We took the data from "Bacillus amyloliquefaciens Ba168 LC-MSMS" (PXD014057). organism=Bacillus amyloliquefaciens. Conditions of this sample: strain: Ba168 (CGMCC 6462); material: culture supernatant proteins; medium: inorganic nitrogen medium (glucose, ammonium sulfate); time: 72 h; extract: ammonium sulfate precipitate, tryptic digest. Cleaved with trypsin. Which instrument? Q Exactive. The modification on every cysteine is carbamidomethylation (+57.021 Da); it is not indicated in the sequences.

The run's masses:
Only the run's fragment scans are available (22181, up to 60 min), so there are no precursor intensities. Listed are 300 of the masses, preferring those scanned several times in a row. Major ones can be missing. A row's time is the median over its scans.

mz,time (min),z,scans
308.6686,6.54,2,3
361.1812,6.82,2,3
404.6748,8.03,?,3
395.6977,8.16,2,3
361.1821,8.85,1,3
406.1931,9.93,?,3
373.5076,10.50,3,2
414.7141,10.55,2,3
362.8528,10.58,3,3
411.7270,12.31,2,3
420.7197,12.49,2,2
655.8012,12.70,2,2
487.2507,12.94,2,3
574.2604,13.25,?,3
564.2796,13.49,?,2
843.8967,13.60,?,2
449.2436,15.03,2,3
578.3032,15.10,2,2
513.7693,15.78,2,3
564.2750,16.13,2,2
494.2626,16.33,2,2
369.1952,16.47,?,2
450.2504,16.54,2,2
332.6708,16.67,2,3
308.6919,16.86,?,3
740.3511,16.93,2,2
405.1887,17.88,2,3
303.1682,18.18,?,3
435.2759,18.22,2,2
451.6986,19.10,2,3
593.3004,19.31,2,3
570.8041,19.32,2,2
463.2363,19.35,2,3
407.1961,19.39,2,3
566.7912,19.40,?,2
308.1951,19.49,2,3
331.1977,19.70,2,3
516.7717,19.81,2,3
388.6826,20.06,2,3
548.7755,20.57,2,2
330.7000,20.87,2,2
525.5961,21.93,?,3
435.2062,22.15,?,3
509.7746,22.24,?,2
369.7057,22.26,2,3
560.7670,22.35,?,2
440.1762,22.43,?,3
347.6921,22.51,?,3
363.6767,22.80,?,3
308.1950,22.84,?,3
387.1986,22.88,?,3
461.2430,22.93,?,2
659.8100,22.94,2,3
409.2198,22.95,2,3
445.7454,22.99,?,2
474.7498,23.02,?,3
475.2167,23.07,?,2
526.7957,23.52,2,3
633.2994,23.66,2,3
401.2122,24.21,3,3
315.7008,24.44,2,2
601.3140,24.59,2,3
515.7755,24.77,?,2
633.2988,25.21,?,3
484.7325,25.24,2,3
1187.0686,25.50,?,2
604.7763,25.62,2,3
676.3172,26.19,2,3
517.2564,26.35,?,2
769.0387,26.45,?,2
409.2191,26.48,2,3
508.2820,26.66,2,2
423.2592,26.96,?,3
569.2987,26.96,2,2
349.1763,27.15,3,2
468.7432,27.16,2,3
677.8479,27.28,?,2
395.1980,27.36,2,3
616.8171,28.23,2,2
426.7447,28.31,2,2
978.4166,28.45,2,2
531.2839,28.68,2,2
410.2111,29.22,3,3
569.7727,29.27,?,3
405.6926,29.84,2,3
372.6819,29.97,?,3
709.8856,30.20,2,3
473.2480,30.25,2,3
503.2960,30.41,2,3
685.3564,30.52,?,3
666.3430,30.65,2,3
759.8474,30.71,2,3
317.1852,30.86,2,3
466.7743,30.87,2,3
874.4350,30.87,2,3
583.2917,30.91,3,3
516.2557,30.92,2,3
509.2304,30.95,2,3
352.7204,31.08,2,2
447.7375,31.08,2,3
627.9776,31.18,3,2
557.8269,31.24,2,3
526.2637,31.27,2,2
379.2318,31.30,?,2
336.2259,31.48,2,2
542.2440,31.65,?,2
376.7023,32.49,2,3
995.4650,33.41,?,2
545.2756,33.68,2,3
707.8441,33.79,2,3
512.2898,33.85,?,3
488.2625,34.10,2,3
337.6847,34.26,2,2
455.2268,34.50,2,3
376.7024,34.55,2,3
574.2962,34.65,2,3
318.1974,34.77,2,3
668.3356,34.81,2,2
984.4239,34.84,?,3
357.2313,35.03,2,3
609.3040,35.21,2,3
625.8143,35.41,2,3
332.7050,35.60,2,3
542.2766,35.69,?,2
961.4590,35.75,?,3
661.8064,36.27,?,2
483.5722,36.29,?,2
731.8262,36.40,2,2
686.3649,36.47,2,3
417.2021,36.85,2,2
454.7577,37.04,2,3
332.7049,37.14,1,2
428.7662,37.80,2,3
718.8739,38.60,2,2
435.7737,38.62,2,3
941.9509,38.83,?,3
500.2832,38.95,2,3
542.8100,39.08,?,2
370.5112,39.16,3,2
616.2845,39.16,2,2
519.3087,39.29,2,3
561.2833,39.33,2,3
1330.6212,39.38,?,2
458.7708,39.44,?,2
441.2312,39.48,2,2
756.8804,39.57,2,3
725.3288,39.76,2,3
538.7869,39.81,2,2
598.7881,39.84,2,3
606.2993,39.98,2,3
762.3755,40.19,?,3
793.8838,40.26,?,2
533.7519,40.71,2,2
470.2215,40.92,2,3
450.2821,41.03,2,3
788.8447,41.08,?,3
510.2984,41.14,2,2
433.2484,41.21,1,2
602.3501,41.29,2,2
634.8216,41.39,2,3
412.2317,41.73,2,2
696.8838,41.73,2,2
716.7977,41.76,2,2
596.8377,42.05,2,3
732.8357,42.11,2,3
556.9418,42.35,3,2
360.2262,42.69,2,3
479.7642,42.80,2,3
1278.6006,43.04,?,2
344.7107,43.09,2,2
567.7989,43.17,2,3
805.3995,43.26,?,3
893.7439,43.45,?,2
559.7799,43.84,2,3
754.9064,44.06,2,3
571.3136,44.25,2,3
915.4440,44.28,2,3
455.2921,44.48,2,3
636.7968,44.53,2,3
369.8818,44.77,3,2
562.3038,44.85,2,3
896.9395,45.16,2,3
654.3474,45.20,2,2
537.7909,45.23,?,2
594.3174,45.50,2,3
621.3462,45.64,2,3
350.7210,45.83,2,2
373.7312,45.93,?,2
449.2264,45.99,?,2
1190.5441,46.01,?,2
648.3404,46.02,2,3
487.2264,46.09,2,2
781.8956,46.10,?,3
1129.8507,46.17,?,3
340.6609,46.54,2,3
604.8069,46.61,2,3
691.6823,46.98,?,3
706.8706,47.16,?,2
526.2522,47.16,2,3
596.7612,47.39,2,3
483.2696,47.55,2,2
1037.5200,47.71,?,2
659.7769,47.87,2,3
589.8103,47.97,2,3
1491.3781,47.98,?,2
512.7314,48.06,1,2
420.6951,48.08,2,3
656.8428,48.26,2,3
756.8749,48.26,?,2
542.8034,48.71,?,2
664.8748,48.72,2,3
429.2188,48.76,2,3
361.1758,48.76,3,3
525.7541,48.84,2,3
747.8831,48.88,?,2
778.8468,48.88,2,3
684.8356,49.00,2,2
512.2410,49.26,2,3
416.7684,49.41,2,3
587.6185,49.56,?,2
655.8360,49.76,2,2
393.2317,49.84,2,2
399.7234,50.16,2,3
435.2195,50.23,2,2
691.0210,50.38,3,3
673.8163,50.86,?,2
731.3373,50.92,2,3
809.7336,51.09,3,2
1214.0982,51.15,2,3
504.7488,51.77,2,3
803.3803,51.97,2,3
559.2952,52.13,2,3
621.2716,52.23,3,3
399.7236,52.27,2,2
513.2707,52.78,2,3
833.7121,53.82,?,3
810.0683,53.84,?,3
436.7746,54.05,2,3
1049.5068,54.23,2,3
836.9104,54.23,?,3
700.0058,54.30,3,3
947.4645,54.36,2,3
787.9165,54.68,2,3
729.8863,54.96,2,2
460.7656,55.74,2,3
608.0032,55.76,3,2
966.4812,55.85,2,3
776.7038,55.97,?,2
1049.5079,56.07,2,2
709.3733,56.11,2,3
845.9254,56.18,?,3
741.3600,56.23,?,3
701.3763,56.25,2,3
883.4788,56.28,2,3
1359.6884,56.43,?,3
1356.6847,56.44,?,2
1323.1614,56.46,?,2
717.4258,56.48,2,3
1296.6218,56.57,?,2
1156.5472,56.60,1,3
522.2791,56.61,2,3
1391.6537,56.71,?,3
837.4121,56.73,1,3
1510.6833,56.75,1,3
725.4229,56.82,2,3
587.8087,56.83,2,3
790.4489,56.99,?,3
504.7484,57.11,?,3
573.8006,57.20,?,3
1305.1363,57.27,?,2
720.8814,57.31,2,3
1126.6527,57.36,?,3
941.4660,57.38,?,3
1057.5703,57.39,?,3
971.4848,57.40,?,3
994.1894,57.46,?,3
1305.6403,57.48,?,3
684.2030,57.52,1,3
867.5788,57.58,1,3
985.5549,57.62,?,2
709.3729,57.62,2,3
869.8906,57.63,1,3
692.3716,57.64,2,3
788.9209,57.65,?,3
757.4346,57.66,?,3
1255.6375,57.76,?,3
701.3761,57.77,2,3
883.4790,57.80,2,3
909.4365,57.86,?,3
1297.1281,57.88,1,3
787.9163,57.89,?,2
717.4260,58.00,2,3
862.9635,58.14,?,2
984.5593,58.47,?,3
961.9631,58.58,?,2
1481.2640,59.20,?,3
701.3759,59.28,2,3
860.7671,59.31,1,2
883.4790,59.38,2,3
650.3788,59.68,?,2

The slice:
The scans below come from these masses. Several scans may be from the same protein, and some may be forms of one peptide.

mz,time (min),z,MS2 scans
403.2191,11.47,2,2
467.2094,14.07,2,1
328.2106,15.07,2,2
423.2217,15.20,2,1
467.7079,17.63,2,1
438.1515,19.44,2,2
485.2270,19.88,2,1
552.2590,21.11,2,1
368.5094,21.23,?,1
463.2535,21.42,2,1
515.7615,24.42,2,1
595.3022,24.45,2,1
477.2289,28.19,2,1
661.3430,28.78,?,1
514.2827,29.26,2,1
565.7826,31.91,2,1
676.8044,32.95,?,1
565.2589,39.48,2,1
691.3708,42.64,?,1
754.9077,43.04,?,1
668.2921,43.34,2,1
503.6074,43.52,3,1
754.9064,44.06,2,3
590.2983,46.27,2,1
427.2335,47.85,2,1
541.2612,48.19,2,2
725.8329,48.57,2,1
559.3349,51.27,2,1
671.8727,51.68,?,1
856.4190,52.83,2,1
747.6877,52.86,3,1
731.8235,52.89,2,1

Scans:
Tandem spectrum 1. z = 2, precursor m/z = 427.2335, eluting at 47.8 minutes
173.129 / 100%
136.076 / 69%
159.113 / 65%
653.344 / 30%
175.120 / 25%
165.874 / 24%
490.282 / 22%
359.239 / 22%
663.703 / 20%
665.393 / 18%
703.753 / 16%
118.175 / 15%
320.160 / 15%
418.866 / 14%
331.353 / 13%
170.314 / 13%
Potential peptides: {"SLYMLAR": "85%"}
Source protein: Aspartate phosphatase (PV946_08120, A0AAP4DHV7)
Ions assigned:
- 136.076: Imm-Y
- 173.129: a2+
- 175.120: y1+
- 359.239: y3+
- 490.282: y4+
- 653.344: y5+

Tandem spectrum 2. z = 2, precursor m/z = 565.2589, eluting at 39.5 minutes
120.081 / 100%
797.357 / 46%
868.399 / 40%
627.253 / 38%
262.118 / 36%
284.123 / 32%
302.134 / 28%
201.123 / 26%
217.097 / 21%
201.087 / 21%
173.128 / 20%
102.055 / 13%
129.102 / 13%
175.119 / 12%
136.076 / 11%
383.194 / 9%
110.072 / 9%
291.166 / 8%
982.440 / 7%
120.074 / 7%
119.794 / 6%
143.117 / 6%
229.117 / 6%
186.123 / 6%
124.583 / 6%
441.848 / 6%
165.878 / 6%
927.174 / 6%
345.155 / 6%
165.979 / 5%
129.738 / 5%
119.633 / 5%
Potential peptides: {"FNAGICYER": "99%"}
Source protein: Aspartate phosphatase (PV946_08120, A0AAP4DHV7)
Ions assigned:
- 102.055: Imm-E
- 120.081: Imm-F
- 136.076: Imm-Y
- 175.119: y1+
- 262.118: b2+
- 627.253: y4+
- 797.357: y6+
- 868.399: y7+
- 982.440: y8+

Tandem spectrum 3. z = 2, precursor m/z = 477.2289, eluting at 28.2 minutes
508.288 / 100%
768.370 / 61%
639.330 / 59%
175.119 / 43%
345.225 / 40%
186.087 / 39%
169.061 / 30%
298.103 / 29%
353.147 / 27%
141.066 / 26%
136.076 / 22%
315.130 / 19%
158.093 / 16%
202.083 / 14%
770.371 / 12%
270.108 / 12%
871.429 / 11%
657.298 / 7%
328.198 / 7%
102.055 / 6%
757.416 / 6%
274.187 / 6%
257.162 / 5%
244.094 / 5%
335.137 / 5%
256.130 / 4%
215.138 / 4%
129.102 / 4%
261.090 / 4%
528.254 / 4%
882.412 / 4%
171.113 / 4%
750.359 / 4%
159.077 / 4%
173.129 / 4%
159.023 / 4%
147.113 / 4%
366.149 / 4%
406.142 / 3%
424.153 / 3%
Potential peptides: {"ANEMYAVR": "99%"}
Source protein: Aspartate phosphatase (PV946_08120, A0AAP4DHV7)
Ions assigned:
- 102.055: Imm-E
- 136.076: Imm-Y
- 158.093: a2+
- 169.061: b2-NH3+
- 171.113: internal AV
- 175.119: y1+
- 186.087: b2+
- 244.094: internal NE
- 257.162: y2-NH3+
- 261.090: internal EM
- 274.187: y2+
- 298.103: b3-NH3+
- 315.130: b3+
- 328.198: y3-NH3+
- 345.225: y3+
- 366.149: internal MYA
- 406.142: internal EMY-H2O
- 424.153: internal EMY
- 508.288: y4+
- 639.330: y5+
- 750.359: y6-H2O+
- 768.370: y6+
- 882.412: y7+

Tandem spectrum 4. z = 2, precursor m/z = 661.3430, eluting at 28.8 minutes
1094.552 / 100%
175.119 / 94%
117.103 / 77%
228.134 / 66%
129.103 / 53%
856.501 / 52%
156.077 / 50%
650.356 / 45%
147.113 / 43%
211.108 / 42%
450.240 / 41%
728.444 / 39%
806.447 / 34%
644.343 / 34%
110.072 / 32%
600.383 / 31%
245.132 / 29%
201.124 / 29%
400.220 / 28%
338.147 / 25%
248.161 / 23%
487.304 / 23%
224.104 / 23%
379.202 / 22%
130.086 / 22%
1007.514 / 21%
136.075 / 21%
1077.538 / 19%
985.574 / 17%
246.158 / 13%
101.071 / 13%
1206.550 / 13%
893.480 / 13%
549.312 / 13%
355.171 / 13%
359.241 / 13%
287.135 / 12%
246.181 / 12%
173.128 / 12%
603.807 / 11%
Potential peptides: {"VQSNSGVTVAMTK": "99%"}
Source protein: Serine-protein kinase RsbW (rsbW, A3KLA4)
Ions assigned:
- 101.071: Imm-Q
- 129.103: y1-H2O+
- 130.086: y1-NH3+
- 147.113: y1+
- 211.108: b2-NH3+
- 228.134: b2+
- 248.161: y2+
- 379.202: y3+
- 450.240: y4+
- 549.312: y5+
- 650.356: y6+
- 806.447: y8+
- 893.480: y9+
- 1007.514: y10+
- 1077.538: y11-NH3+
- 1094.552: y11+

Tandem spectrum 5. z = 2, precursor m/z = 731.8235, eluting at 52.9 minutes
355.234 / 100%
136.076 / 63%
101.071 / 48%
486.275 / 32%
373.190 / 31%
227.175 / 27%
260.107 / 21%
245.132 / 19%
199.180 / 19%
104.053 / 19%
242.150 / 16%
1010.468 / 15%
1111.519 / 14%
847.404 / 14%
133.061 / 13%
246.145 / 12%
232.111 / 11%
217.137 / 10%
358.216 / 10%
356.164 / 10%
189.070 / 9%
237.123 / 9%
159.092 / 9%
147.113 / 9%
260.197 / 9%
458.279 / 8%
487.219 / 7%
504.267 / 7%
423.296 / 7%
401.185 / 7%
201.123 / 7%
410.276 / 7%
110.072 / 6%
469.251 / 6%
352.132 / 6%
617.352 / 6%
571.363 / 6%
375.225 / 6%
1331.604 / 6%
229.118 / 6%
Potential peptides: {"MGYTYDDIEDLK": "99%"}
Source protein: Serine-protein kinase RsbW (rsbW, A3KLA4)
Ions assigned:
- 104.053: Imm-M
- 136.076: Imm-Y
- 147.113: y1+
- 189.070: b2+
- 260.197: y2+
- 352.132: b3+
- 375.225: y3+
- 504.267: y4+
- 617.352: y5+
- 847.404: y7+
- 1010.468: y8+
- 1111.519: y9+
- 1331.604: y11+

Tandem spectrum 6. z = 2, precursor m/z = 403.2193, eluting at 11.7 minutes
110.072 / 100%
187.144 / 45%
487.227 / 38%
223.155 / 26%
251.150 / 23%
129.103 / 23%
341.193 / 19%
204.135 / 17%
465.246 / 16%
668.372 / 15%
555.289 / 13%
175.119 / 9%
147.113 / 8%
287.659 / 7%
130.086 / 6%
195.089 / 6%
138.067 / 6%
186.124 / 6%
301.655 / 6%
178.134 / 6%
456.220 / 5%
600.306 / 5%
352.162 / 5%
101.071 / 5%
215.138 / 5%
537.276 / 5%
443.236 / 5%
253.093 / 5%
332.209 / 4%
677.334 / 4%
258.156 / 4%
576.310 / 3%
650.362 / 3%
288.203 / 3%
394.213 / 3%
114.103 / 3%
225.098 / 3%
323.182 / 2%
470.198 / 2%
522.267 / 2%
Potential peptides: {"HLVDHGK": "99%"}
Source protein: ATP-dependent zinc metalloprotease FtsH (ftsH, A0A9Q3LMN2)
Ions assigned:
- 110.072: Imm-H
- 129.103: y1-H2O+
- 130.086: y1-NH3+
- 147.113: y1+
- 186.124: y2-H2O+
- 195.089: internal HG
- 204.135: y2+
- 223.155: a2+
- 225.098: internal DH-CO
- 251.150: b2+
- 253.093: internal DH
- 301.655: b5++
- 323.182: y3-H2O+
- 332.209: b3-H2O+
- 341.193: y3+
- 352.162: internal VDH
- 394.213: precursor-H2O++
- 456.220: y4+
- 465.246: b4+
- 537.276: y5-H2O+
- 555.289: y5+
- 650.362: y6-H2O+
- 668.372: y6+

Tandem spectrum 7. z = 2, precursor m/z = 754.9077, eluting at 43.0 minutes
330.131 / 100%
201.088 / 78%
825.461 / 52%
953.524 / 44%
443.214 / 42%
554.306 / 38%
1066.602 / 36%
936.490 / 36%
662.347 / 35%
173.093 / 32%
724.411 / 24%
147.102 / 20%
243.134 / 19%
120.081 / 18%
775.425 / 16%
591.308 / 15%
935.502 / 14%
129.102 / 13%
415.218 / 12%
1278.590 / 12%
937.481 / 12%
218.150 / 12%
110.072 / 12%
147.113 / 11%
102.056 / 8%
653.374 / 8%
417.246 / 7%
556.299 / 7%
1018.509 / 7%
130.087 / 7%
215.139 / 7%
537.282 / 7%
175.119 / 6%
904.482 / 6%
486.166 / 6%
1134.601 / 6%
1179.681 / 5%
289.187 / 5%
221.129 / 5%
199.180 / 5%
Potential peptides: {"AEELLQTAVHQAAK": "99%"}
Source protein: Aspartate phosphatase (PV946_08120, A0AAP4DHV7)
Ions assigned:
- 102.056: Imm-E
- 110.072: Imm-H
- 129.102: y1-H2O+
- 130.087: y1-NH3+
- 147.113: y1+
- 173.093: a2+
- 201.088: b2+
- 215.139: internal EL-CO
- 218.150: y2+
- 243.134: internal EL
- 289.187: y3+
- 330.131: b3+
- 415.218: a4+
- 417.246: y4+
- 443.214: b4+
- 537.282: y5-NH3+
- 554.306: y5+
- 556.299: b5+
- 653.374: y6+
- 724.411: y7+
- 825.461: y8+
- 935.502: y9-H2O+
- 936.490: y9-NH3+
- 953.524: y9+
- 1066.602: y10+
- 1179.681: y11+

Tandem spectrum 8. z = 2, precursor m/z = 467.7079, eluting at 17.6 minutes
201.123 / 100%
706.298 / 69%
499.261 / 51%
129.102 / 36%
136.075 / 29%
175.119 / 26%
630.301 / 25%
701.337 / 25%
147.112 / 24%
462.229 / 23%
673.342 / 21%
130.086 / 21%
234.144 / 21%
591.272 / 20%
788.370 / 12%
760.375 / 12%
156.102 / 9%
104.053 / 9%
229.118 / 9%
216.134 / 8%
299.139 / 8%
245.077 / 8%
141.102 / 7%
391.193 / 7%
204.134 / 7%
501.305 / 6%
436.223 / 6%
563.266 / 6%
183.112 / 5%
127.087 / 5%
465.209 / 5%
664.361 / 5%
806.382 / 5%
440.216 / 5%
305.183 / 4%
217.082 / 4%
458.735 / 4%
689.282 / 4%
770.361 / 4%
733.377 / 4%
Potential peptides: {"DIDEATDR": "99%"}
Source protein: ATP-dependent zinc metalloprotease FtsH (ftsH, A0A9Q3LMN2)
Ions assigned:
- 175.119: y1+
- 201.123: a2+
- 229.118: b2+
- 391.193: y3+
- 462.229: y4+
- 591.272: y5+
- 706.298: y6+

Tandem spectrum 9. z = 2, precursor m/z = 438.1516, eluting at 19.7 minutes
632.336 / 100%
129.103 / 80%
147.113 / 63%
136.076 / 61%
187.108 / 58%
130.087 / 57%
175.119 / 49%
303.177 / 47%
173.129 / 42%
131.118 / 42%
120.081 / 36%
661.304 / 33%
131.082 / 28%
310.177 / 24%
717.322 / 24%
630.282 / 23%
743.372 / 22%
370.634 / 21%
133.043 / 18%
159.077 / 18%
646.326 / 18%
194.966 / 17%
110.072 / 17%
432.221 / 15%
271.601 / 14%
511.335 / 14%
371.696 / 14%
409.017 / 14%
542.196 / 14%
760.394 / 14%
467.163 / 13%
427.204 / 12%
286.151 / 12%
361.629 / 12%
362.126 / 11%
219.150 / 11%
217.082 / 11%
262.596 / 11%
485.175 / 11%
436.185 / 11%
Potential peptides: no peptide assigned

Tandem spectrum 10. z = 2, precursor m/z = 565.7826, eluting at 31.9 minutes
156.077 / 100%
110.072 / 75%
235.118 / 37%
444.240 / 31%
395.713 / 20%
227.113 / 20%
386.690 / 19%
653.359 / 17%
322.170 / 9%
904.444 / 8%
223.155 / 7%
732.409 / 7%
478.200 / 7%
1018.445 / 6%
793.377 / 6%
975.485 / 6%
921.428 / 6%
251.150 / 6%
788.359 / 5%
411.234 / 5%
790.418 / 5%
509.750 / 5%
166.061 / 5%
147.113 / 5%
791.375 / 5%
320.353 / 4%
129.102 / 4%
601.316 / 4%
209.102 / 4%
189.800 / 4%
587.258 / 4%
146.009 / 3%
Potential peptides: {"AGDPHIEALAH": "99%"}
Source protein: Aspartate phosphatase (PV946_08120, A0AAP4DHV7)
Ions assigned:
- 110.072: Imm-H
- 156.077: y1+
- 209.102: y2-H2O+
- 223.155: internal HI-CO
- 227.113: y2+
- 235.118: internal PH
- 251.150: internal HI
- 395.713: y7++
- 411.234: y4+
- 444.240: y8++
- 478.200: b5+
- 653.359: y6+
- 790.418: y7+
- 791.375: b8+
- 904.444: b9+
- 975.485: b10+

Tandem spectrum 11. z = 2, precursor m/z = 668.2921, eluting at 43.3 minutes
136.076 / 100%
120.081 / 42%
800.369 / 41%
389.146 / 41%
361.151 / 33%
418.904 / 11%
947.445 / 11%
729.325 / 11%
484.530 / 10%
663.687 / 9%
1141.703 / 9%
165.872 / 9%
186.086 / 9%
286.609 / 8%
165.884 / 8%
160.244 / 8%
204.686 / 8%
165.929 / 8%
Potential peptides: {"[Gln->pyro-Glu]-QNYFAMNHAEK": "90%"}
Source protein: Aspartate phosphatase (PV946_08120, A0AAP4DHV7)
Ions assigned:
- 120.081: Imm-F
- 136.076: Imm-Y
- 361.151: a3+
- 389.146: b3+
- 729.325: y6+
- 800.369: y7+
- 947.445: y8+

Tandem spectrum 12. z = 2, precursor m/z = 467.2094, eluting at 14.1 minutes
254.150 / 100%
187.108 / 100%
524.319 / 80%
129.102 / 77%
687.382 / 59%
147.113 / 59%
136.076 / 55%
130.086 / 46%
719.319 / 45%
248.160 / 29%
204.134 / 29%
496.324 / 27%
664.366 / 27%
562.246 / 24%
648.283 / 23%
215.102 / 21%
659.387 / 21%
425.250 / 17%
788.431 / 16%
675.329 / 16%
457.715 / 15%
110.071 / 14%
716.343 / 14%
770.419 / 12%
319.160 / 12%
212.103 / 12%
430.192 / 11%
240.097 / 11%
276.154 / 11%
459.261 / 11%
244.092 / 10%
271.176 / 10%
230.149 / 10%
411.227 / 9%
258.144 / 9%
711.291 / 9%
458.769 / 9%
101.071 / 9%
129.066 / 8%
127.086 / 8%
Potential peptides: {"DVAGADEEK": "95%"}
Source protein: ATP-dependent zinc metalloprotease FtsH (ftsH, A0A9Q3LMN2)
Ions assigned:
- 129.102: y1-H2O+
- 130.086: y1-NH3+
- 147.113: y1+
- 187.108: a2+
- 215.102: b2+
- 244.092: internal GAD
- 258.144: a3+
- 276.154: y2+
- 648.283: y6+
- 719.319: y7+

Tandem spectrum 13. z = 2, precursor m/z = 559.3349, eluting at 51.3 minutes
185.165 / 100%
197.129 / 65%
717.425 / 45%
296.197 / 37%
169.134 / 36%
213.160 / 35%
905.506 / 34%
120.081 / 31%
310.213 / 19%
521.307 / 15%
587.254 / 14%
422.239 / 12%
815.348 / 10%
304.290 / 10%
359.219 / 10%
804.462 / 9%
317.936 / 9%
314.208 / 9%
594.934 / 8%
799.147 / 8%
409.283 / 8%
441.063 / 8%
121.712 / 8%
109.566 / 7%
Potential peptides: {"VITSPVVQFK": "99%"}
Source protein: Yip1 domain-containing protein (BKP66_02340, A0AAP7TCH1)
Ions assigned:
- 120.081: Imm-F
- 169.134: internal PV-CO
- 185.165: a2+
- 197.129: internal PV
- 213.160: b2+
- 296.197: b3-H2O+
- 314.208: b3+
- 359.219: y6++
- 422.239: y3+
- 521.307: y4+
- 717.425: y6+
- 804.462: y7+
- 905.506: y8+

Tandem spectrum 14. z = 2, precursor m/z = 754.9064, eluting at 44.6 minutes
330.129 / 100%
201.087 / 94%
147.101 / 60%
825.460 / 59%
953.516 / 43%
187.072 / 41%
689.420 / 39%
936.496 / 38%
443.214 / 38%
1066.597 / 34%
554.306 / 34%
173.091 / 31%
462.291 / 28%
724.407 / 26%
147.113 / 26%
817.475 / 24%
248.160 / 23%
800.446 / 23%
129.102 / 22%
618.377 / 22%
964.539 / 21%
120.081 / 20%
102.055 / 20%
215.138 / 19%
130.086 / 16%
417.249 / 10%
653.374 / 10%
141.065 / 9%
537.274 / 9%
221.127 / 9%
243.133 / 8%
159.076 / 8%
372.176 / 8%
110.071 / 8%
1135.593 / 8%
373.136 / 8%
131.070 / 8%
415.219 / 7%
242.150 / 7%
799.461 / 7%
The same precursor as scan 7, but 2 min later. The peaks in common include scan 7's y1+, y4+, y5+, y6+, y7+, y8+, y9+ and y10+.
Potential peptides: {"AEELLQTAVHQAAK": "99%"}
Source protein: Aspartate phosphatase (PV946_08120, A0AAP4DHV7)
Ions assigned:
- 102.055: Imm-E
- 110.071: Imm-H
- 129.102: y1-H2O+
- 130.086: y1-NH3+
- 147.113: y1+
- 173.091: a2+
- 201.087: b2+
- 215.138: internal EL-CO
- 242.150: internal LQ
- 243.133: internal EL
- 330.129: b3+
- 372.176: internal EEL
- 415.219: a4+
- 417.249: y4+
- 443.214: b4+
- 537.274: y5-NH3+
- 554.306: y5+
- 653.374: y6+
- 724.407: y7+
- 825.460: y8+
- 936.496: y9-NH3+
- 953.516: y9+
- 1066.597: y10+

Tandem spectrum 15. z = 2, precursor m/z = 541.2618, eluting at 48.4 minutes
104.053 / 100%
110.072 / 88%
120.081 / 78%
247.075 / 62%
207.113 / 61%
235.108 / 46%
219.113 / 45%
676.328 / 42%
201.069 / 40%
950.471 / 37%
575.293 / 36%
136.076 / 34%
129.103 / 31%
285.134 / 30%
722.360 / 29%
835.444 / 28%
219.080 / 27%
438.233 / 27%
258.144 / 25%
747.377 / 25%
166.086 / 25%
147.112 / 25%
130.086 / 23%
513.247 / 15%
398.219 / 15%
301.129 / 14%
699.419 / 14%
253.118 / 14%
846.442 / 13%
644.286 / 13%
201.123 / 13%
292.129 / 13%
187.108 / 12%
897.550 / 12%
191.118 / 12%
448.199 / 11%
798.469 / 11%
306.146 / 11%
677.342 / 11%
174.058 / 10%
Potential peptides: {"MDLFHYQK": "99%"}
Source protein: Aspartate phosphatase (PV946_08120, A0AAP4DHV7)
Ions assigned:
- 104.053: Imm-M
- 110.072: Imm-H
- 120.081: Imm-F
- 129.103: y1-H2O+
- 130.086: y1-NH3+
- 136.076: Imm-Y
- 147.112: y1+
- 219.080: a2+
- 247.075: b2+
- 258.144: y2-NH3+
- 285.134: internal FH
- 292.129: internal YQ
- 301.129: internal HY
- 398.219: internal LFH
- 438.233: y3+
- 448.199: internal FHY
- 513.247: internal DLFH
- 575.293: y4+
- 644.286: b5+
- 722.360: y5+
- 835.444: y6+
- 950.471: y7+

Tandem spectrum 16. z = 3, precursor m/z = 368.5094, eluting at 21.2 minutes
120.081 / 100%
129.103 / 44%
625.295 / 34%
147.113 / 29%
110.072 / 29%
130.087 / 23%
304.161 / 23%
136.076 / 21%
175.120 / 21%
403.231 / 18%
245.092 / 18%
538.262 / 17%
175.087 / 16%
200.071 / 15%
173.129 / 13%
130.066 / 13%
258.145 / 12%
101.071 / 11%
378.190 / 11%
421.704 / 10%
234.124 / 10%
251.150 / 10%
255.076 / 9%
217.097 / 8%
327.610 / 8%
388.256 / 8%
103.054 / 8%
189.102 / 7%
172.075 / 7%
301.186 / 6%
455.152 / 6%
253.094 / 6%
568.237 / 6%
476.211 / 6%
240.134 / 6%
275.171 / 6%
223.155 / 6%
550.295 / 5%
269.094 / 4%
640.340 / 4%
Potential peptides: {"NFSDDHLQK": "99%"}
Source protein: ATP-dependent zinc metalloprotease FtsH (ftsH, A0A9Q3LMN2)
Ions assigned:
- 101.071: Imm-Q
- 110.072: Imm-H
- 120.081: Imm-F
- 129.103: y1-H2O+
- 130.087: y1-NH3+
- 147.113: y1+
- 223.155: internal HL-CO
- 234.124: a2+
- 245.092: b2-NH3+
- 251.150: internal HL
- 253.094: internal DH
- 258.145: y2-NH3+
- 275.171: y2+
- 378.190: y6++
- 388.256: y3+
- 421.704: y7++
- 455.152: internal SDDH
- 640.340: y5+

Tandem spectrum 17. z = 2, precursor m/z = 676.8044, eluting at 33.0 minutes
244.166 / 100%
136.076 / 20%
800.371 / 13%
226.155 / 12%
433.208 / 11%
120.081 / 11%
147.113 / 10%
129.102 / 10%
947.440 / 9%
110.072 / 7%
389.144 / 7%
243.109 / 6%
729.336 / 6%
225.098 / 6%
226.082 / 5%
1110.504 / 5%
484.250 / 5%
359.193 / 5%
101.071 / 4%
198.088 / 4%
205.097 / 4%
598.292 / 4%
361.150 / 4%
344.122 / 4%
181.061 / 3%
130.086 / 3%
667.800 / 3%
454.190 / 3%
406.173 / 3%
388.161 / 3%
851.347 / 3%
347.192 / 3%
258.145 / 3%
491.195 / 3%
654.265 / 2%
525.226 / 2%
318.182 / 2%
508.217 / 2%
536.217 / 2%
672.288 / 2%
Relative to scan 11, this peptide measures about 17.02 Da heavier. Recurring here: that scan's y6+, y7+ and y8+. Shifted by that mass: scan 11's b3+ to 406.173.
Potential peptides: {"QNYFAMNHAEK": "99%"}
Source protein: Aspartate phosphatase (PV946_08120, A0AAP4DHV7)
Ions assigned:
- 101.071: a1+
- 110.072: Imm-H
- 120.081: Imm-F
- 129.102: y1-H2O+
- 130.086: y1-NH3+
- 136.076: Imm-Y
- 147.113: y1+
- 225.098: b2-H2O+
- 226.082: b2-NH3+
- 243.109: b2+
- 258.145: y2-H2O+
- 347.192: y3+
- 388.161: b3-H2O+
- 389.144: b3-NH3+
- 406.173: b3+
- 454.190: internal AMNH
- 484.250: y4+
- 536.217: b4-NH3+
- 598.292: y5+
- 667.800: precursor-H2O++
- 729.336: y6+
- 800.371: y7+
- 851.347: b7-H2O+
- 947.440: y8+
- 1110.504: y9+

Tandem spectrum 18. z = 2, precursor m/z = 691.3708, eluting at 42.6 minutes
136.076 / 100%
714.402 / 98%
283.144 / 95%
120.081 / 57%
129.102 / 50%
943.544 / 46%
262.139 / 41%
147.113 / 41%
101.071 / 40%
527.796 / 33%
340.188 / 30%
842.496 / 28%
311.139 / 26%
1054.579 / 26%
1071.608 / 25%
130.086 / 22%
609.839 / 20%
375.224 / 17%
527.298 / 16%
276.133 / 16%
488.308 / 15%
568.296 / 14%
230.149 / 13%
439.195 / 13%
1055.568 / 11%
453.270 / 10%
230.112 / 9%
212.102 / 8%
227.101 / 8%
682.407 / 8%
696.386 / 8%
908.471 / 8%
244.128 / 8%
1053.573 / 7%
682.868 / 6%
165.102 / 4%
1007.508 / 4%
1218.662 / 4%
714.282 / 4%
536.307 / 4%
Potential peptides: {"YFQTKPELLDK": "99%"}
Source protein: ATP-dependent zinc metalloprotease FtsH (ftsH, A0A9Q3LMN2)
Ions assigned:
- 101.071: Imm-Q
- 120.081: Imm-F
- 129.102: y1-H2O+
- 130.086: y1-NH3+
- 136.076: Imm-Y
- 147.113: y1+
- 212.102: internal QT-H2O
- 227.101: internal PE
- 230.112: internal QT
- 230.149: internal TK
- 244.128: y2-H2O+
- 262.139: y2+
- 276.133: internal FQ
- 283.144: a2+
- 311.139: b2+
- 340.188: internal PEL
- 375.224: y3+
- 439.195: b3+
- 453.270: internal PELL
- 488.308: y4+
- 527.298: y9-H2O++
- 527.796: y9-NH3++
- 536.307: y9++
- 568.296: internal PELLD
- 609.839: y10++
- 696.386: y6-H2O+
- 714.402: y6+
- 842.496: y7+
- 943.544: y8+
- 1054.579: y9-NH3+
- 1071.608: y9+
- 1218.662: y10+

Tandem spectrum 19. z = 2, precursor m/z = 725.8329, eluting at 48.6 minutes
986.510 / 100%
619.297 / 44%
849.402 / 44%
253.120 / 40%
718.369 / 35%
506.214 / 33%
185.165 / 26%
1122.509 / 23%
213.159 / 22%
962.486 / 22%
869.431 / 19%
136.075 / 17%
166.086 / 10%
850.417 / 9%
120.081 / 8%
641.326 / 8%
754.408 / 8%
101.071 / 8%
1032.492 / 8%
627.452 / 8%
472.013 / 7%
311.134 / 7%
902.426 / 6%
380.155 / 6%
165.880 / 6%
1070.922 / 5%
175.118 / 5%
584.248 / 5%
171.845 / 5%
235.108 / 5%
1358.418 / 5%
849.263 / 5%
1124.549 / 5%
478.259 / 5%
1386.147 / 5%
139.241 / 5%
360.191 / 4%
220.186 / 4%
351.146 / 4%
Potential peptides: {"EAQCLMVIGCNR": "99%"}
Source protein: Aspartate phosphatase (PV946_08120, A0AAP4DHV7)
Ions assigned:
- 101.071: Imm-Q
- 175.118: y1+
- 311.134: b3-H2O+
- 506.214: y4+
- 584.248: b5-H2O+
- 619.297: y5+
- 718.369: y6+
- 849.402: y7+
- 962.486: y8+
- 1122.509: y9+

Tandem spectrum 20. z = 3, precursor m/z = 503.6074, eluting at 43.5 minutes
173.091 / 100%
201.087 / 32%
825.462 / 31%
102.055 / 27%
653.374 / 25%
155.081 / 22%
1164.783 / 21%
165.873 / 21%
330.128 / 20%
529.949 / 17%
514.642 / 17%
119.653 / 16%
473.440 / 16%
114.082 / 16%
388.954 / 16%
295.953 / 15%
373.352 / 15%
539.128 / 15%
Same neutral mass as scan 7, at another charge and at about the same time. Recurring here: scan 7's b2+, b3+, y6+ and y8+.
Potential peptides: {"AEELLQTAVHQAAK": "90%"}
Source protein: Aspartate phosphatase (PV946_08120, A0AAP4DHV7)
Ions assigned:
- 102.055: Imm-E
- 173.091: a2+
- 201.087: b2+
- 330.128: b3+
- 653.374: y6+
- 825.462: y8+

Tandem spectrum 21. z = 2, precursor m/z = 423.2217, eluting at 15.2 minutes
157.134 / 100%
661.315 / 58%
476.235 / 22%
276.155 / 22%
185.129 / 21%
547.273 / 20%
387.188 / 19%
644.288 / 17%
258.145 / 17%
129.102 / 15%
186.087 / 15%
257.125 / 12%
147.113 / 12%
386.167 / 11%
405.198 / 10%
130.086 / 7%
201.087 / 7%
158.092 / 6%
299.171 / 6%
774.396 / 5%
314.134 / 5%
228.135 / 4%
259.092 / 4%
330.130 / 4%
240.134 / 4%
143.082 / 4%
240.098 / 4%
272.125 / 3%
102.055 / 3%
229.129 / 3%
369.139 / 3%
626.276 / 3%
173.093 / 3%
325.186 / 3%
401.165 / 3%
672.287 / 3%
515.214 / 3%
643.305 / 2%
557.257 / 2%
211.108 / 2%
Potential peptides: {"ALNAAEEK": "99%"}
Source protein: Aspartate phosphatase (PV946_08120, A0AAP4DHV7)
Ions assigned:
- 102.055: Imm-E
- 129.102: y1-H2O+
- 130.086: y1-NH3+
- 143.082: internal AA
- 147.113: y1+
- 157.134: a2+
- 158.092: internal NA-CO
- 173.093: internal AE-CO
- 185.129: b2+
- 186.087: internal NA
- 201.087: internal AE
- 228.135: internal LN
- 257.125: internal NAA
- 258.145: y2-H2O+
- 259.092: internal EE
- 272.125: internal AAE
- 276.155: y2+
- 299.171: b3+
- 330.130: internal AEE
- 386.167: internal NAAE
- 387.188: y3-H2O+
- 401.165: internal AAEE
- 405.198: y3+
- 476.235: y4+
- 547.273: y5+
- 643.305: y6-H2O+
- 644.288: y6-NH3+
- 661.315: y6+
- 774.396: y7+

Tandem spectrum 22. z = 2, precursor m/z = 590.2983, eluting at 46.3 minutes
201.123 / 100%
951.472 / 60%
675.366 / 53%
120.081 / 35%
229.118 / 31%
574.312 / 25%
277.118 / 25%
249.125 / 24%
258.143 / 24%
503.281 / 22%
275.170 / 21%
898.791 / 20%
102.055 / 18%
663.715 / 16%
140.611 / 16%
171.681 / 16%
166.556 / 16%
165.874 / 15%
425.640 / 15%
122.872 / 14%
Potential peptides: {"VEFETALDQK": "99%"}
Source protein: Aspartate phosphatase (PV946_08120, A0AAP4DHV7)
Ions assigned:
- 102.055: Imm-E
- 120.081: Imm-F
- 201.123: a2+
- 229.118: b2+
- 258.143: y2-NH3+
- 275.170: y2+
- 277.118: internal EF
- 503.281: y4+
- 574.312: y5+
- 675.366: y6+
- 951.472: y8+

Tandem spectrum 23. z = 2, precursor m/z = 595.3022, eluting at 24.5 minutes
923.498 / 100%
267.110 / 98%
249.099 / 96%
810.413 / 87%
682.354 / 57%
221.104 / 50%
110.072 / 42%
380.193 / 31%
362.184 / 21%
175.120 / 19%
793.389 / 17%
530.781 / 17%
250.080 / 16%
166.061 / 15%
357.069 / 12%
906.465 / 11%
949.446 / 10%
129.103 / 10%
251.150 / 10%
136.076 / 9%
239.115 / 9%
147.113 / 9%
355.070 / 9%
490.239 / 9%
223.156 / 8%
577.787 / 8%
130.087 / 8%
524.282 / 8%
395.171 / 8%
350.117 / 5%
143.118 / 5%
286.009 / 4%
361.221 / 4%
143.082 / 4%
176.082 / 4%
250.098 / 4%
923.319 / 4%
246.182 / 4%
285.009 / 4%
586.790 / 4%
Potential peptides: {"EHLQSAYSVR": "99%"}
Source protein: Aspartate phosphatase (PV946_08120, A0AAP4DHV7)
Ions assigned:
- 110.072: Imm-H
- 136.076: Imm-Y
- 175.120: y1+
- 223.156: internal HL-CO
- 239.115: a2+
- 249.099: b2-H2O+
- 251.150: internal HL
- 267.110: b2+
- 361.221: y3+
- 362.184: b3-H2O+
- 380.193: b3+
- 490.239: b4-H2O+
- 524.282: y4+
- 530.781: y9++
- 586.790: precursor-NH3++
- 682.354: y6+
- 793.389: y7-NH3+
- 810.413: y7+
- 906.465: y8-NH3+
- 923.498: y8+

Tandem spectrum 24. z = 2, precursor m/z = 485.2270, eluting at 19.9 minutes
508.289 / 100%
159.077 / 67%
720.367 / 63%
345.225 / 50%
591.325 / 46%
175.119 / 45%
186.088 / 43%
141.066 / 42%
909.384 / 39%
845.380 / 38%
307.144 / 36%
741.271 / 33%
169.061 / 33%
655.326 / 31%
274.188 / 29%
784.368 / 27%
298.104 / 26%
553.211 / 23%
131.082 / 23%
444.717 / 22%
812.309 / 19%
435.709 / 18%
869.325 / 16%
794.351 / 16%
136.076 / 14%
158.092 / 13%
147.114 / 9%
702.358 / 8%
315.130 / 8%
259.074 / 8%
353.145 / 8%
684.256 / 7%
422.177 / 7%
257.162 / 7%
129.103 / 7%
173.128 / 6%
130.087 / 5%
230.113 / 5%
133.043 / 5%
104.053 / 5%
Compared with scan 3, the neutral mass is about 16.00 Da heavier. The peaks in common include that scan's b2+, b3+, y1+, y2+, y3+ and y4+. Shifted by that mass: scan 3's y5+ to 655.326, y6+ to 784.368.
Potential peptides: {"ANEM[Oxidation]YAVR": "99%"}
Source protein: Aspartate phosphatase (PV946_08120, A0AAP4DHV7)
Ions assigned:
- 104.053: Imm-M
- 136.076: Imm-Y
- 158.092: a2+
- 169.061: b2-NH3+
- 175.119: y1+
- 186.088: b2+
- 257.162: y2-NH3+
- 274.188: y2+
- 298.104: b3-NH3+
- 315.130: b3+
- 345.225: y3+
- 508.289: y4+
- 591.325: y5-CH4SO+
- 655.326: y5+
- 720.367: y6-CH4SO+
- 784.368: y6+
Probable co-eluting peptide: TGAGMMDCK (2+), giving y1+ 147.114, b2+ 159.077, b3+ 230.113, y2+ 307.144, y4+ 553.211, y5+ 684.256, y6+ 741.271, y7+ 812.309

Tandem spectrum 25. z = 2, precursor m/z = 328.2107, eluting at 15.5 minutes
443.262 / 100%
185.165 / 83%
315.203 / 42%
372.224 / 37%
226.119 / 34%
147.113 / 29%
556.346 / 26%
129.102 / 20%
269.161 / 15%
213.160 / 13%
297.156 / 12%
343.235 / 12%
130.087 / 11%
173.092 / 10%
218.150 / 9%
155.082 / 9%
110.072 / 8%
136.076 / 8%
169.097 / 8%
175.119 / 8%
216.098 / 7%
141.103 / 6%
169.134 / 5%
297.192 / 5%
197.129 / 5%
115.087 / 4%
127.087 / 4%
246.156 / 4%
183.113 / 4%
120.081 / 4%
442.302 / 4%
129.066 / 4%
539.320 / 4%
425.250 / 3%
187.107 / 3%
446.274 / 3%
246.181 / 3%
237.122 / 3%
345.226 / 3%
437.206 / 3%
Potential peptides: {"VIAGPAK": "99%"}
Source protein: ATP-dependent zinc metalloprotease FtsH (ftsH, A0A9Q3LMN2)
Ions assigned:
- 127.087: internal GP-CO
- 129.066: internal AG
- 129.102: y1-H2O+
- 130.087: y1-NH3+
- 141.103: internal PA-CO
- 147.113: y1+
- 155.082: internal GP
- 169.097: internal PA
- 185.165: a2+
- 213.160: b2+
- 218.150: y2+
- 226.119: internal AGP
- 297.156: internal AGPA
- 297.192: y3-H2O+
- 315.203: y3+
- 372.224: y4+
- 443.262: y5+
- 539.320: y6-NH3+
- 556.346: y6+

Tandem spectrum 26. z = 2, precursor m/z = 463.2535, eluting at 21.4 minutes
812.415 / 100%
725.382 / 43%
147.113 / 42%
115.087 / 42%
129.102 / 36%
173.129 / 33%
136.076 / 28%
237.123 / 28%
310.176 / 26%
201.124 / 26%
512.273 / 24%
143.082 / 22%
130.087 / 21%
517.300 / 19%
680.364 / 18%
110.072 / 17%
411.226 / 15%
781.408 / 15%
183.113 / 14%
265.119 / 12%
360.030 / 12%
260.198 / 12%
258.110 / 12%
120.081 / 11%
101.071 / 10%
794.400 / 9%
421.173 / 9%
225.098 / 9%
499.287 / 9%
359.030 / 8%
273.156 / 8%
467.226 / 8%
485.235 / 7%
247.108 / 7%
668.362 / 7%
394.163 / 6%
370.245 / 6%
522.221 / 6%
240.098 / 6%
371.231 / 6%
Potential peptides: {"ISGGVTTYK": "99%"}
Source protein: Yip1 domain-containing protein (BKP66_02340, A0AAP7TCH1)
Ions assigned:
- 129.102: y1-H2O+
- 130.087: y1-NH3+
- 136.076: Imm-Y
- 147.113: y1+
- 173.129: a2+
- 183.113: b2-H2O+
- 201.124: b2+
- 237.123: internal TY-CO
- 247.108: internal TY-H2O
- 265.119: internal TY
- 310.176: y2+
- 411.226: y3+
- 512.273: y4+
- 668.362: y6+
- 725.382: y7+
- 794.400: y8-H2O+
- 812.415: y8+

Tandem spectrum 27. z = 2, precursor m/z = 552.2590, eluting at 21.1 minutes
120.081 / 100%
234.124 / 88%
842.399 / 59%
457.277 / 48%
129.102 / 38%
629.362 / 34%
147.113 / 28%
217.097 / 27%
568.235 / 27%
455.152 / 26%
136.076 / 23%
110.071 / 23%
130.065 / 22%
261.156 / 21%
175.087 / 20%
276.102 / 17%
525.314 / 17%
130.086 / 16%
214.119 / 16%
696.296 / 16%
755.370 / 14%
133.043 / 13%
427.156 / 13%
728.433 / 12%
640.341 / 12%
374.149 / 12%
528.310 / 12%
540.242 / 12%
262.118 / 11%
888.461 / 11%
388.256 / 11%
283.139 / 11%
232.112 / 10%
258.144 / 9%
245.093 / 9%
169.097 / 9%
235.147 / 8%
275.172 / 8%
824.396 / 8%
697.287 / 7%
The same neutral mass as scan 16, at another charge and at about the same time. The peaks in common include scan 16's y1+, y2+, y3+ and y5+.
Potential peptides: {"NFSDDHLQK": "99%"}
Source protein: ATP-dependent zinc metalloprotease FtsH (ftsH, A0A9Q3LMN2)
Ions assigned:
- 110.071: Imm-H
- 120.081: Imm-F
- 129.102: y1-H2O+
- 130.086: y1-NH3+
- 147.113: y1+
- 234.124: a2+
- 245.093: b2-NH3+
- 258.144: y2-NH3+
- 262.118: b2+
- 275.172: y2+
- 388.256: y3+
- 455.152: internal SDDH
- 525.314: y4+
- 640.341: y5+
- 755.370: y6+
- 824.396: y7-H2O+
- 842.399: y7+

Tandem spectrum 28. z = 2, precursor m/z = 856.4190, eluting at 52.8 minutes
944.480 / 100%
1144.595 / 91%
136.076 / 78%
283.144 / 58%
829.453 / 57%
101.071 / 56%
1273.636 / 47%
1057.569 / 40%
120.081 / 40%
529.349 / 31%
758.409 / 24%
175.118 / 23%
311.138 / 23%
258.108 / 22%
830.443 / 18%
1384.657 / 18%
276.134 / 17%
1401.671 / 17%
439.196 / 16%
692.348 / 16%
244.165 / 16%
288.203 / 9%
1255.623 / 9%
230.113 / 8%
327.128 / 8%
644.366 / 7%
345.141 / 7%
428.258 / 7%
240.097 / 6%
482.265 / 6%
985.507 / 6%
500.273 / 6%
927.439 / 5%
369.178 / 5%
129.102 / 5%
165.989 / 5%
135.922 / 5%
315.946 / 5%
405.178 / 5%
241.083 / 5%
Potential peptides: {"YFQESIDANDQILR": "99%"}
Source protein: Aspartate phosphatase (PV946_08120, A0AAP4DHV7)
Ions assigned:
- 101.071: Imm-Q
- 120.081: Imm-F
- 136.076: Imm-Y
- 175.118: y1+
- 230.113: internal QE-CO
- 240.097: internal QE-H2O
- 258.108: internal QE
- 276.134: internal FQ
- 283.144: a2+
- 288.203: y2+
- 311.138: b2+
- 327.128: internal QES-H2O
- 345.141: internal QES
- 405.178: internal FQE
- 439.196: b3+
- 529.349: y4+
- 644.366: y5+
- 692.348: y12-H2O++
- 758.409: y6+
- 829.453: y7+
- 927.439: y8-NH3+
- 944.480: y8+
- 1057.569: y9+
- 1144.595: y10+
- 1255.623: y11-H2O+
- 1273.636: y11+
- 1384.657: y12-NH3+

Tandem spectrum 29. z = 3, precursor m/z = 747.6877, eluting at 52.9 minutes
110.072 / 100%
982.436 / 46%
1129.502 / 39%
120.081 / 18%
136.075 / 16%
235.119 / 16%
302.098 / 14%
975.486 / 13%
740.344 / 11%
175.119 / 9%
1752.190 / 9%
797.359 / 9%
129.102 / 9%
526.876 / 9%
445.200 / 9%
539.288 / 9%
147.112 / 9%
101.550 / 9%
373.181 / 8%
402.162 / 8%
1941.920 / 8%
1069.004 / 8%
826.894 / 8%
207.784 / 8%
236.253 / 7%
Relative to scan 2, this peptide measures about 1111.54 Da heavier. Recurring here: that scan's y1+, y6+ and y8+.
Potential peptides: {"AGDPHIEALAHFNAGICYER": "90%"}
Source protein: Aspartate phosphatase (PV946_08120, A0AAP4DHV7)
Ions assigned:
- 110.072: Imm-H
- 120.081: Imm-F
- 136.075: Imm-Y
- 175.119: y1+
- 235.119: internal PH
- 740.344: y5+
- 797.359: y6+
- 975.486: b10+
- 982.436: y8+
- 1129.502: y9+

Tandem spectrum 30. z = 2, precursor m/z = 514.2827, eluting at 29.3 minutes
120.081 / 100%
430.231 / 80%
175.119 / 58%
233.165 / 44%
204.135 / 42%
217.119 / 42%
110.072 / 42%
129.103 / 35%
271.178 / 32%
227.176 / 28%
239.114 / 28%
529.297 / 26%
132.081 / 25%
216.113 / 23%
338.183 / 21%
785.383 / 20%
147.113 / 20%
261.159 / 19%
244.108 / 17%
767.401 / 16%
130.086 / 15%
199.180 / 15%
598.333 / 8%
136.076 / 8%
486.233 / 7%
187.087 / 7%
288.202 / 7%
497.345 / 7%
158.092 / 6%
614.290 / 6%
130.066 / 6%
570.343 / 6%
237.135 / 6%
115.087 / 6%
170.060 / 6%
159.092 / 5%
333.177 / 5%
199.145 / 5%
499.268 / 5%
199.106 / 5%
Potential peptides: {"FLTHVPEGK": "99%"}
Source protein: ATP-dependent zinc metalloprotease FtsH (ftsH, A0A9Q3LMN2)
Ions assigned:
- 110.072: Imm-H
- 120.081: Imm-F
- 129.103: y1-H2O+
- 130.086: y1-NH3+
- 147.113: y1+
- 204.135: y2+
- 233.165: a2+
- 237.135: internal HV
- 239.114: internal TH
- 261.159: b2+
- 333.177: y3+
- 338.183: internal THV
- 430.231: y4+
- 499.268: b4+
- 529.297: y5+
- 570.343: a5+
- 598.333: b5+
- 767.401: y7+

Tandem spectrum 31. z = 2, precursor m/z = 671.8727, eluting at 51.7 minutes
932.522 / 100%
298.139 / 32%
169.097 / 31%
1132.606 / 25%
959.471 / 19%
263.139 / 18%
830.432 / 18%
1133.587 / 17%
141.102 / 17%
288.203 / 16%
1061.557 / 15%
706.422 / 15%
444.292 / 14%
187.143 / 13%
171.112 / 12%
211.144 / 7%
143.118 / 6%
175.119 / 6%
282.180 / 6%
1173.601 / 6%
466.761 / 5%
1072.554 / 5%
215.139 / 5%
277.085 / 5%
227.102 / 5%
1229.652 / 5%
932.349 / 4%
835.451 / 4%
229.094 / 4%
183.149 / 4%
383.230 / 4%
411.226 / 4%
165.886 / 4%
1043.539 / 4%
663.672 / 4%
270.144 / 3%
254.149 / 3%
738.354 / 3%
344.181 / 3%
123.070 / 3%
Potential peptides: {"IPAEPEYVGIVR": "99%"}
Source protein: Serine-protein kinase RsbW (rsbW, A3KLA4)
Ions assigned:
- 141.102: internal PA-CO
- 143.118: internal GI-CO
- 169.097: internal PA
- 171.112: internal GI
- 175.119: y1+
- 183.149: a2+
- 211.144: b2+
- 227.102: internal EP
- 263.139: internal YV
- 282.180: b3+
- 298.139: internal PAE
- 383.230: a4+
- 411.226: b4+
- 444.292: y4+
- 466.761: y8++
- 706.422: y6+
- 932.522: y8+
- 1043.539: y9-H2O+
- 1061.557: y9+
- 1132.606: y10+
- 1229.652: y11+

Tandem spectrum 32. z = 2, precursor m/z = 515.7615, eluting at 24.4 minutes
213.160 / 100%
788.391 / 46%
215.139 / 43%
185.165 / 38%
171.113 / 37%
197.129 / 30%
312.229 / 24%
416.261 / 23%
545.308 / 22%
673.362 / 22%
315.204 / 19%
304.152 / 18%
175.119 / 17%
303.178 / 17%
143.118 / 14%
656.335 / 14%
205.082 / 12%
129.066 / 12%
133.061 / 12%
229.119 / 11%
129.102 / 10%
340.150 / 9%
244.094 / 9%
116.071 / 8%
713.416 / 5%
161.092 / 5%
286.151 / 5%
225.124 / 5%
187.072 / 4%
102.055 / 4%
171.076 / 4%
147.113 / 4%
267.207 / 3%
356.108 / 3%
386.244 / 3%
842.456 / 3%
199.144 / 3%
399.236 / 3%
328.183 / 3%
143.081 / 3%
Potential peptides: {"EIDQEIQR": "99%"}
Source protein: ATP-dependent zinc metalloprotease FtsH (ftsH, A0A9Q3LMN2)
Ions assigned:
- 102.055: a1+
- 175.119: y1+
- 215.139: a2+
- 225.124: b2-H2O+
- 286.151: y2-NH3+
- 303.178: y2+
- 328.183: y5-H2O++
- 340.150: b3-H2O+
- 399.236: y3-NH3+
- 416.261: y3+
- 545.308: y4+
- 656.335: y5-NH3+
- 673.362: y5+
- 788.391: y6+

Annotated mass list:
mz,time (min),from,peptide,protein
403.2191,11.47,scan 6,HLVDHGK,ftsH
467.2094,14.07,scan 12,DVAGADEEK,ftsH
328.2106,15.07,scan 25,VIAGPAK,ftsH
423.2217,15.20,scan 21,ALNAAEEK,Aspartate phosphatase (A0AAP4DHV7)
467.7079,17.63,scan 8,DIDEATDR,ftsH
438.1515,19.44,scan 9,unknown,-
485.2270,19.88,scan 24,ANEM[Oxidation]YAVR,Aspartate phosphatase (A0AAP4DHV7)
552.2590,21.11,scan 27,NFSDDHLQK,ftsH
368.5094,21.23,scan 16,NFSDDHLQK,ftsH
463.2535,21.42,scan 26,ISGGVTTYK,Yip1 domain-containing protein (A0AAP7TCH1)
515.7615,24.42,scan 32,EIDQEIQR,ftsH
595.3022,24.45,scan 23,EHLQSAYSVR,Aspartate phosphatase (A0AAP4DHV7)
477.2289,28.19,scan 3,ANEMYAVR,Aspartate phosphatase (A0AAP4DHV7)
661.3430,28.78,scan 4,VQSNSGVTVAMTK,rsbW
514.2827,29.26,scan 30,FLTHVPEGK,ftsH
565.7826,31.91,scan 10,AGDPHIEALAH,Aspartate phosphatase (A0AAP4DHV7)
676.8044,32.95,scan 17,QNYFAMNHAEK,Aspartate phosphatase (A0AAP4DHV7)
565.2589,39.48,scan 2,FNAGICYER,Aspartate phosphatase (A0AAP4DHV7)
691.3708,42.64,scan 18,YFQTKPELLDK,ftsH
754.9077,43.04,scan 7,AEELLQTAVHQAAK,Aspartate phosphatase (A0AAP4DHV7)
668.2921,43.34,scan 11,[Gln->pyro-Glu]-QNYFAMNHAEK,Aspartate phosphatase (A0AAP4DHV7)
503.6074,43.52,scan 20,AEELLQTAVHQAAK,Aspartate phosphatase (A0AAP4DHV7)
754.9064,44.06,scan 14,AEELLQTAVHQAAK,Aspartate phosphatase (A0AAP4DHV7)
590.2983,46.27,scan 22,VEFETALDQK,Aspartate phosphatase (A0AAP4DHV7)
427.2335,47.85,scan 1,SLYMLAR,Aspartate phosphatase (A0AAP4DHV7)
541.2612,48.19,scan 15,MDLFHYQK,Aspartate phosphatase (A0AAP4DHV7)
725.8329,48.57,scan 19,EAQCLMVIGCNR,Aspartate phosphatase (A0AAP4DHV7)
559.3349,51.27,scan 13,VITSPVVQFK,Yip1 domain-containing protein (A0AAP7TCH1)
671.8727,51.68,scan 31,IPAEPEYVGIVR,rsbW
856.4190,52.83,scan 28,YFQESIDANDQILR,Aspartate phosphatase (A0AAP4DHV7)
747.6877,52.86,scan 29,AGDPHIEALAHFNAGICYER,Aspartate phosphatase (A0AAP4DHV7)
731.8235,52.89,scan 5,MGYTYDDIEDLK,rsbW

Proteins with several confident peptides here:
- Scans 1, 2, 3, 7, 10, 11, 14, 15, 17, 19, 20, 21, 22, 23, 24, 28 and 29: 13 peptides of Aspartate phosphatase (PV946_08120, A0AAP4DHV7). These scans cover residues 147-157, 164-225, 234-260, 278-285 and 348-361 of its 371 residues.
- Scans 4, 5 and 31: 3 peptides of Serine-protein kinase RsbW (rsbW, A3KLA4). These scans cover residues 12-23, 33-44 and 129-141 of its 160 residues.
- Scans 6, 8, 12, 16, 18, 25, 27, 30 and 32: 8 peptides of ATP-dependent zinc metalloprotease FtsH (ftsH, A0A9Q3LMN2). These scans cover residues 76-84, 162-170, 393-407, 464-474, 552-559, 599-605 and 610-618 of its 639 residues.
- Scans 13 and 26: 2 peptides of Yip1 domain-containing protein (BKP66_02340, A0AAP7TCH1). These scans cover residues 21-30 and 115-123 of its 232 residues.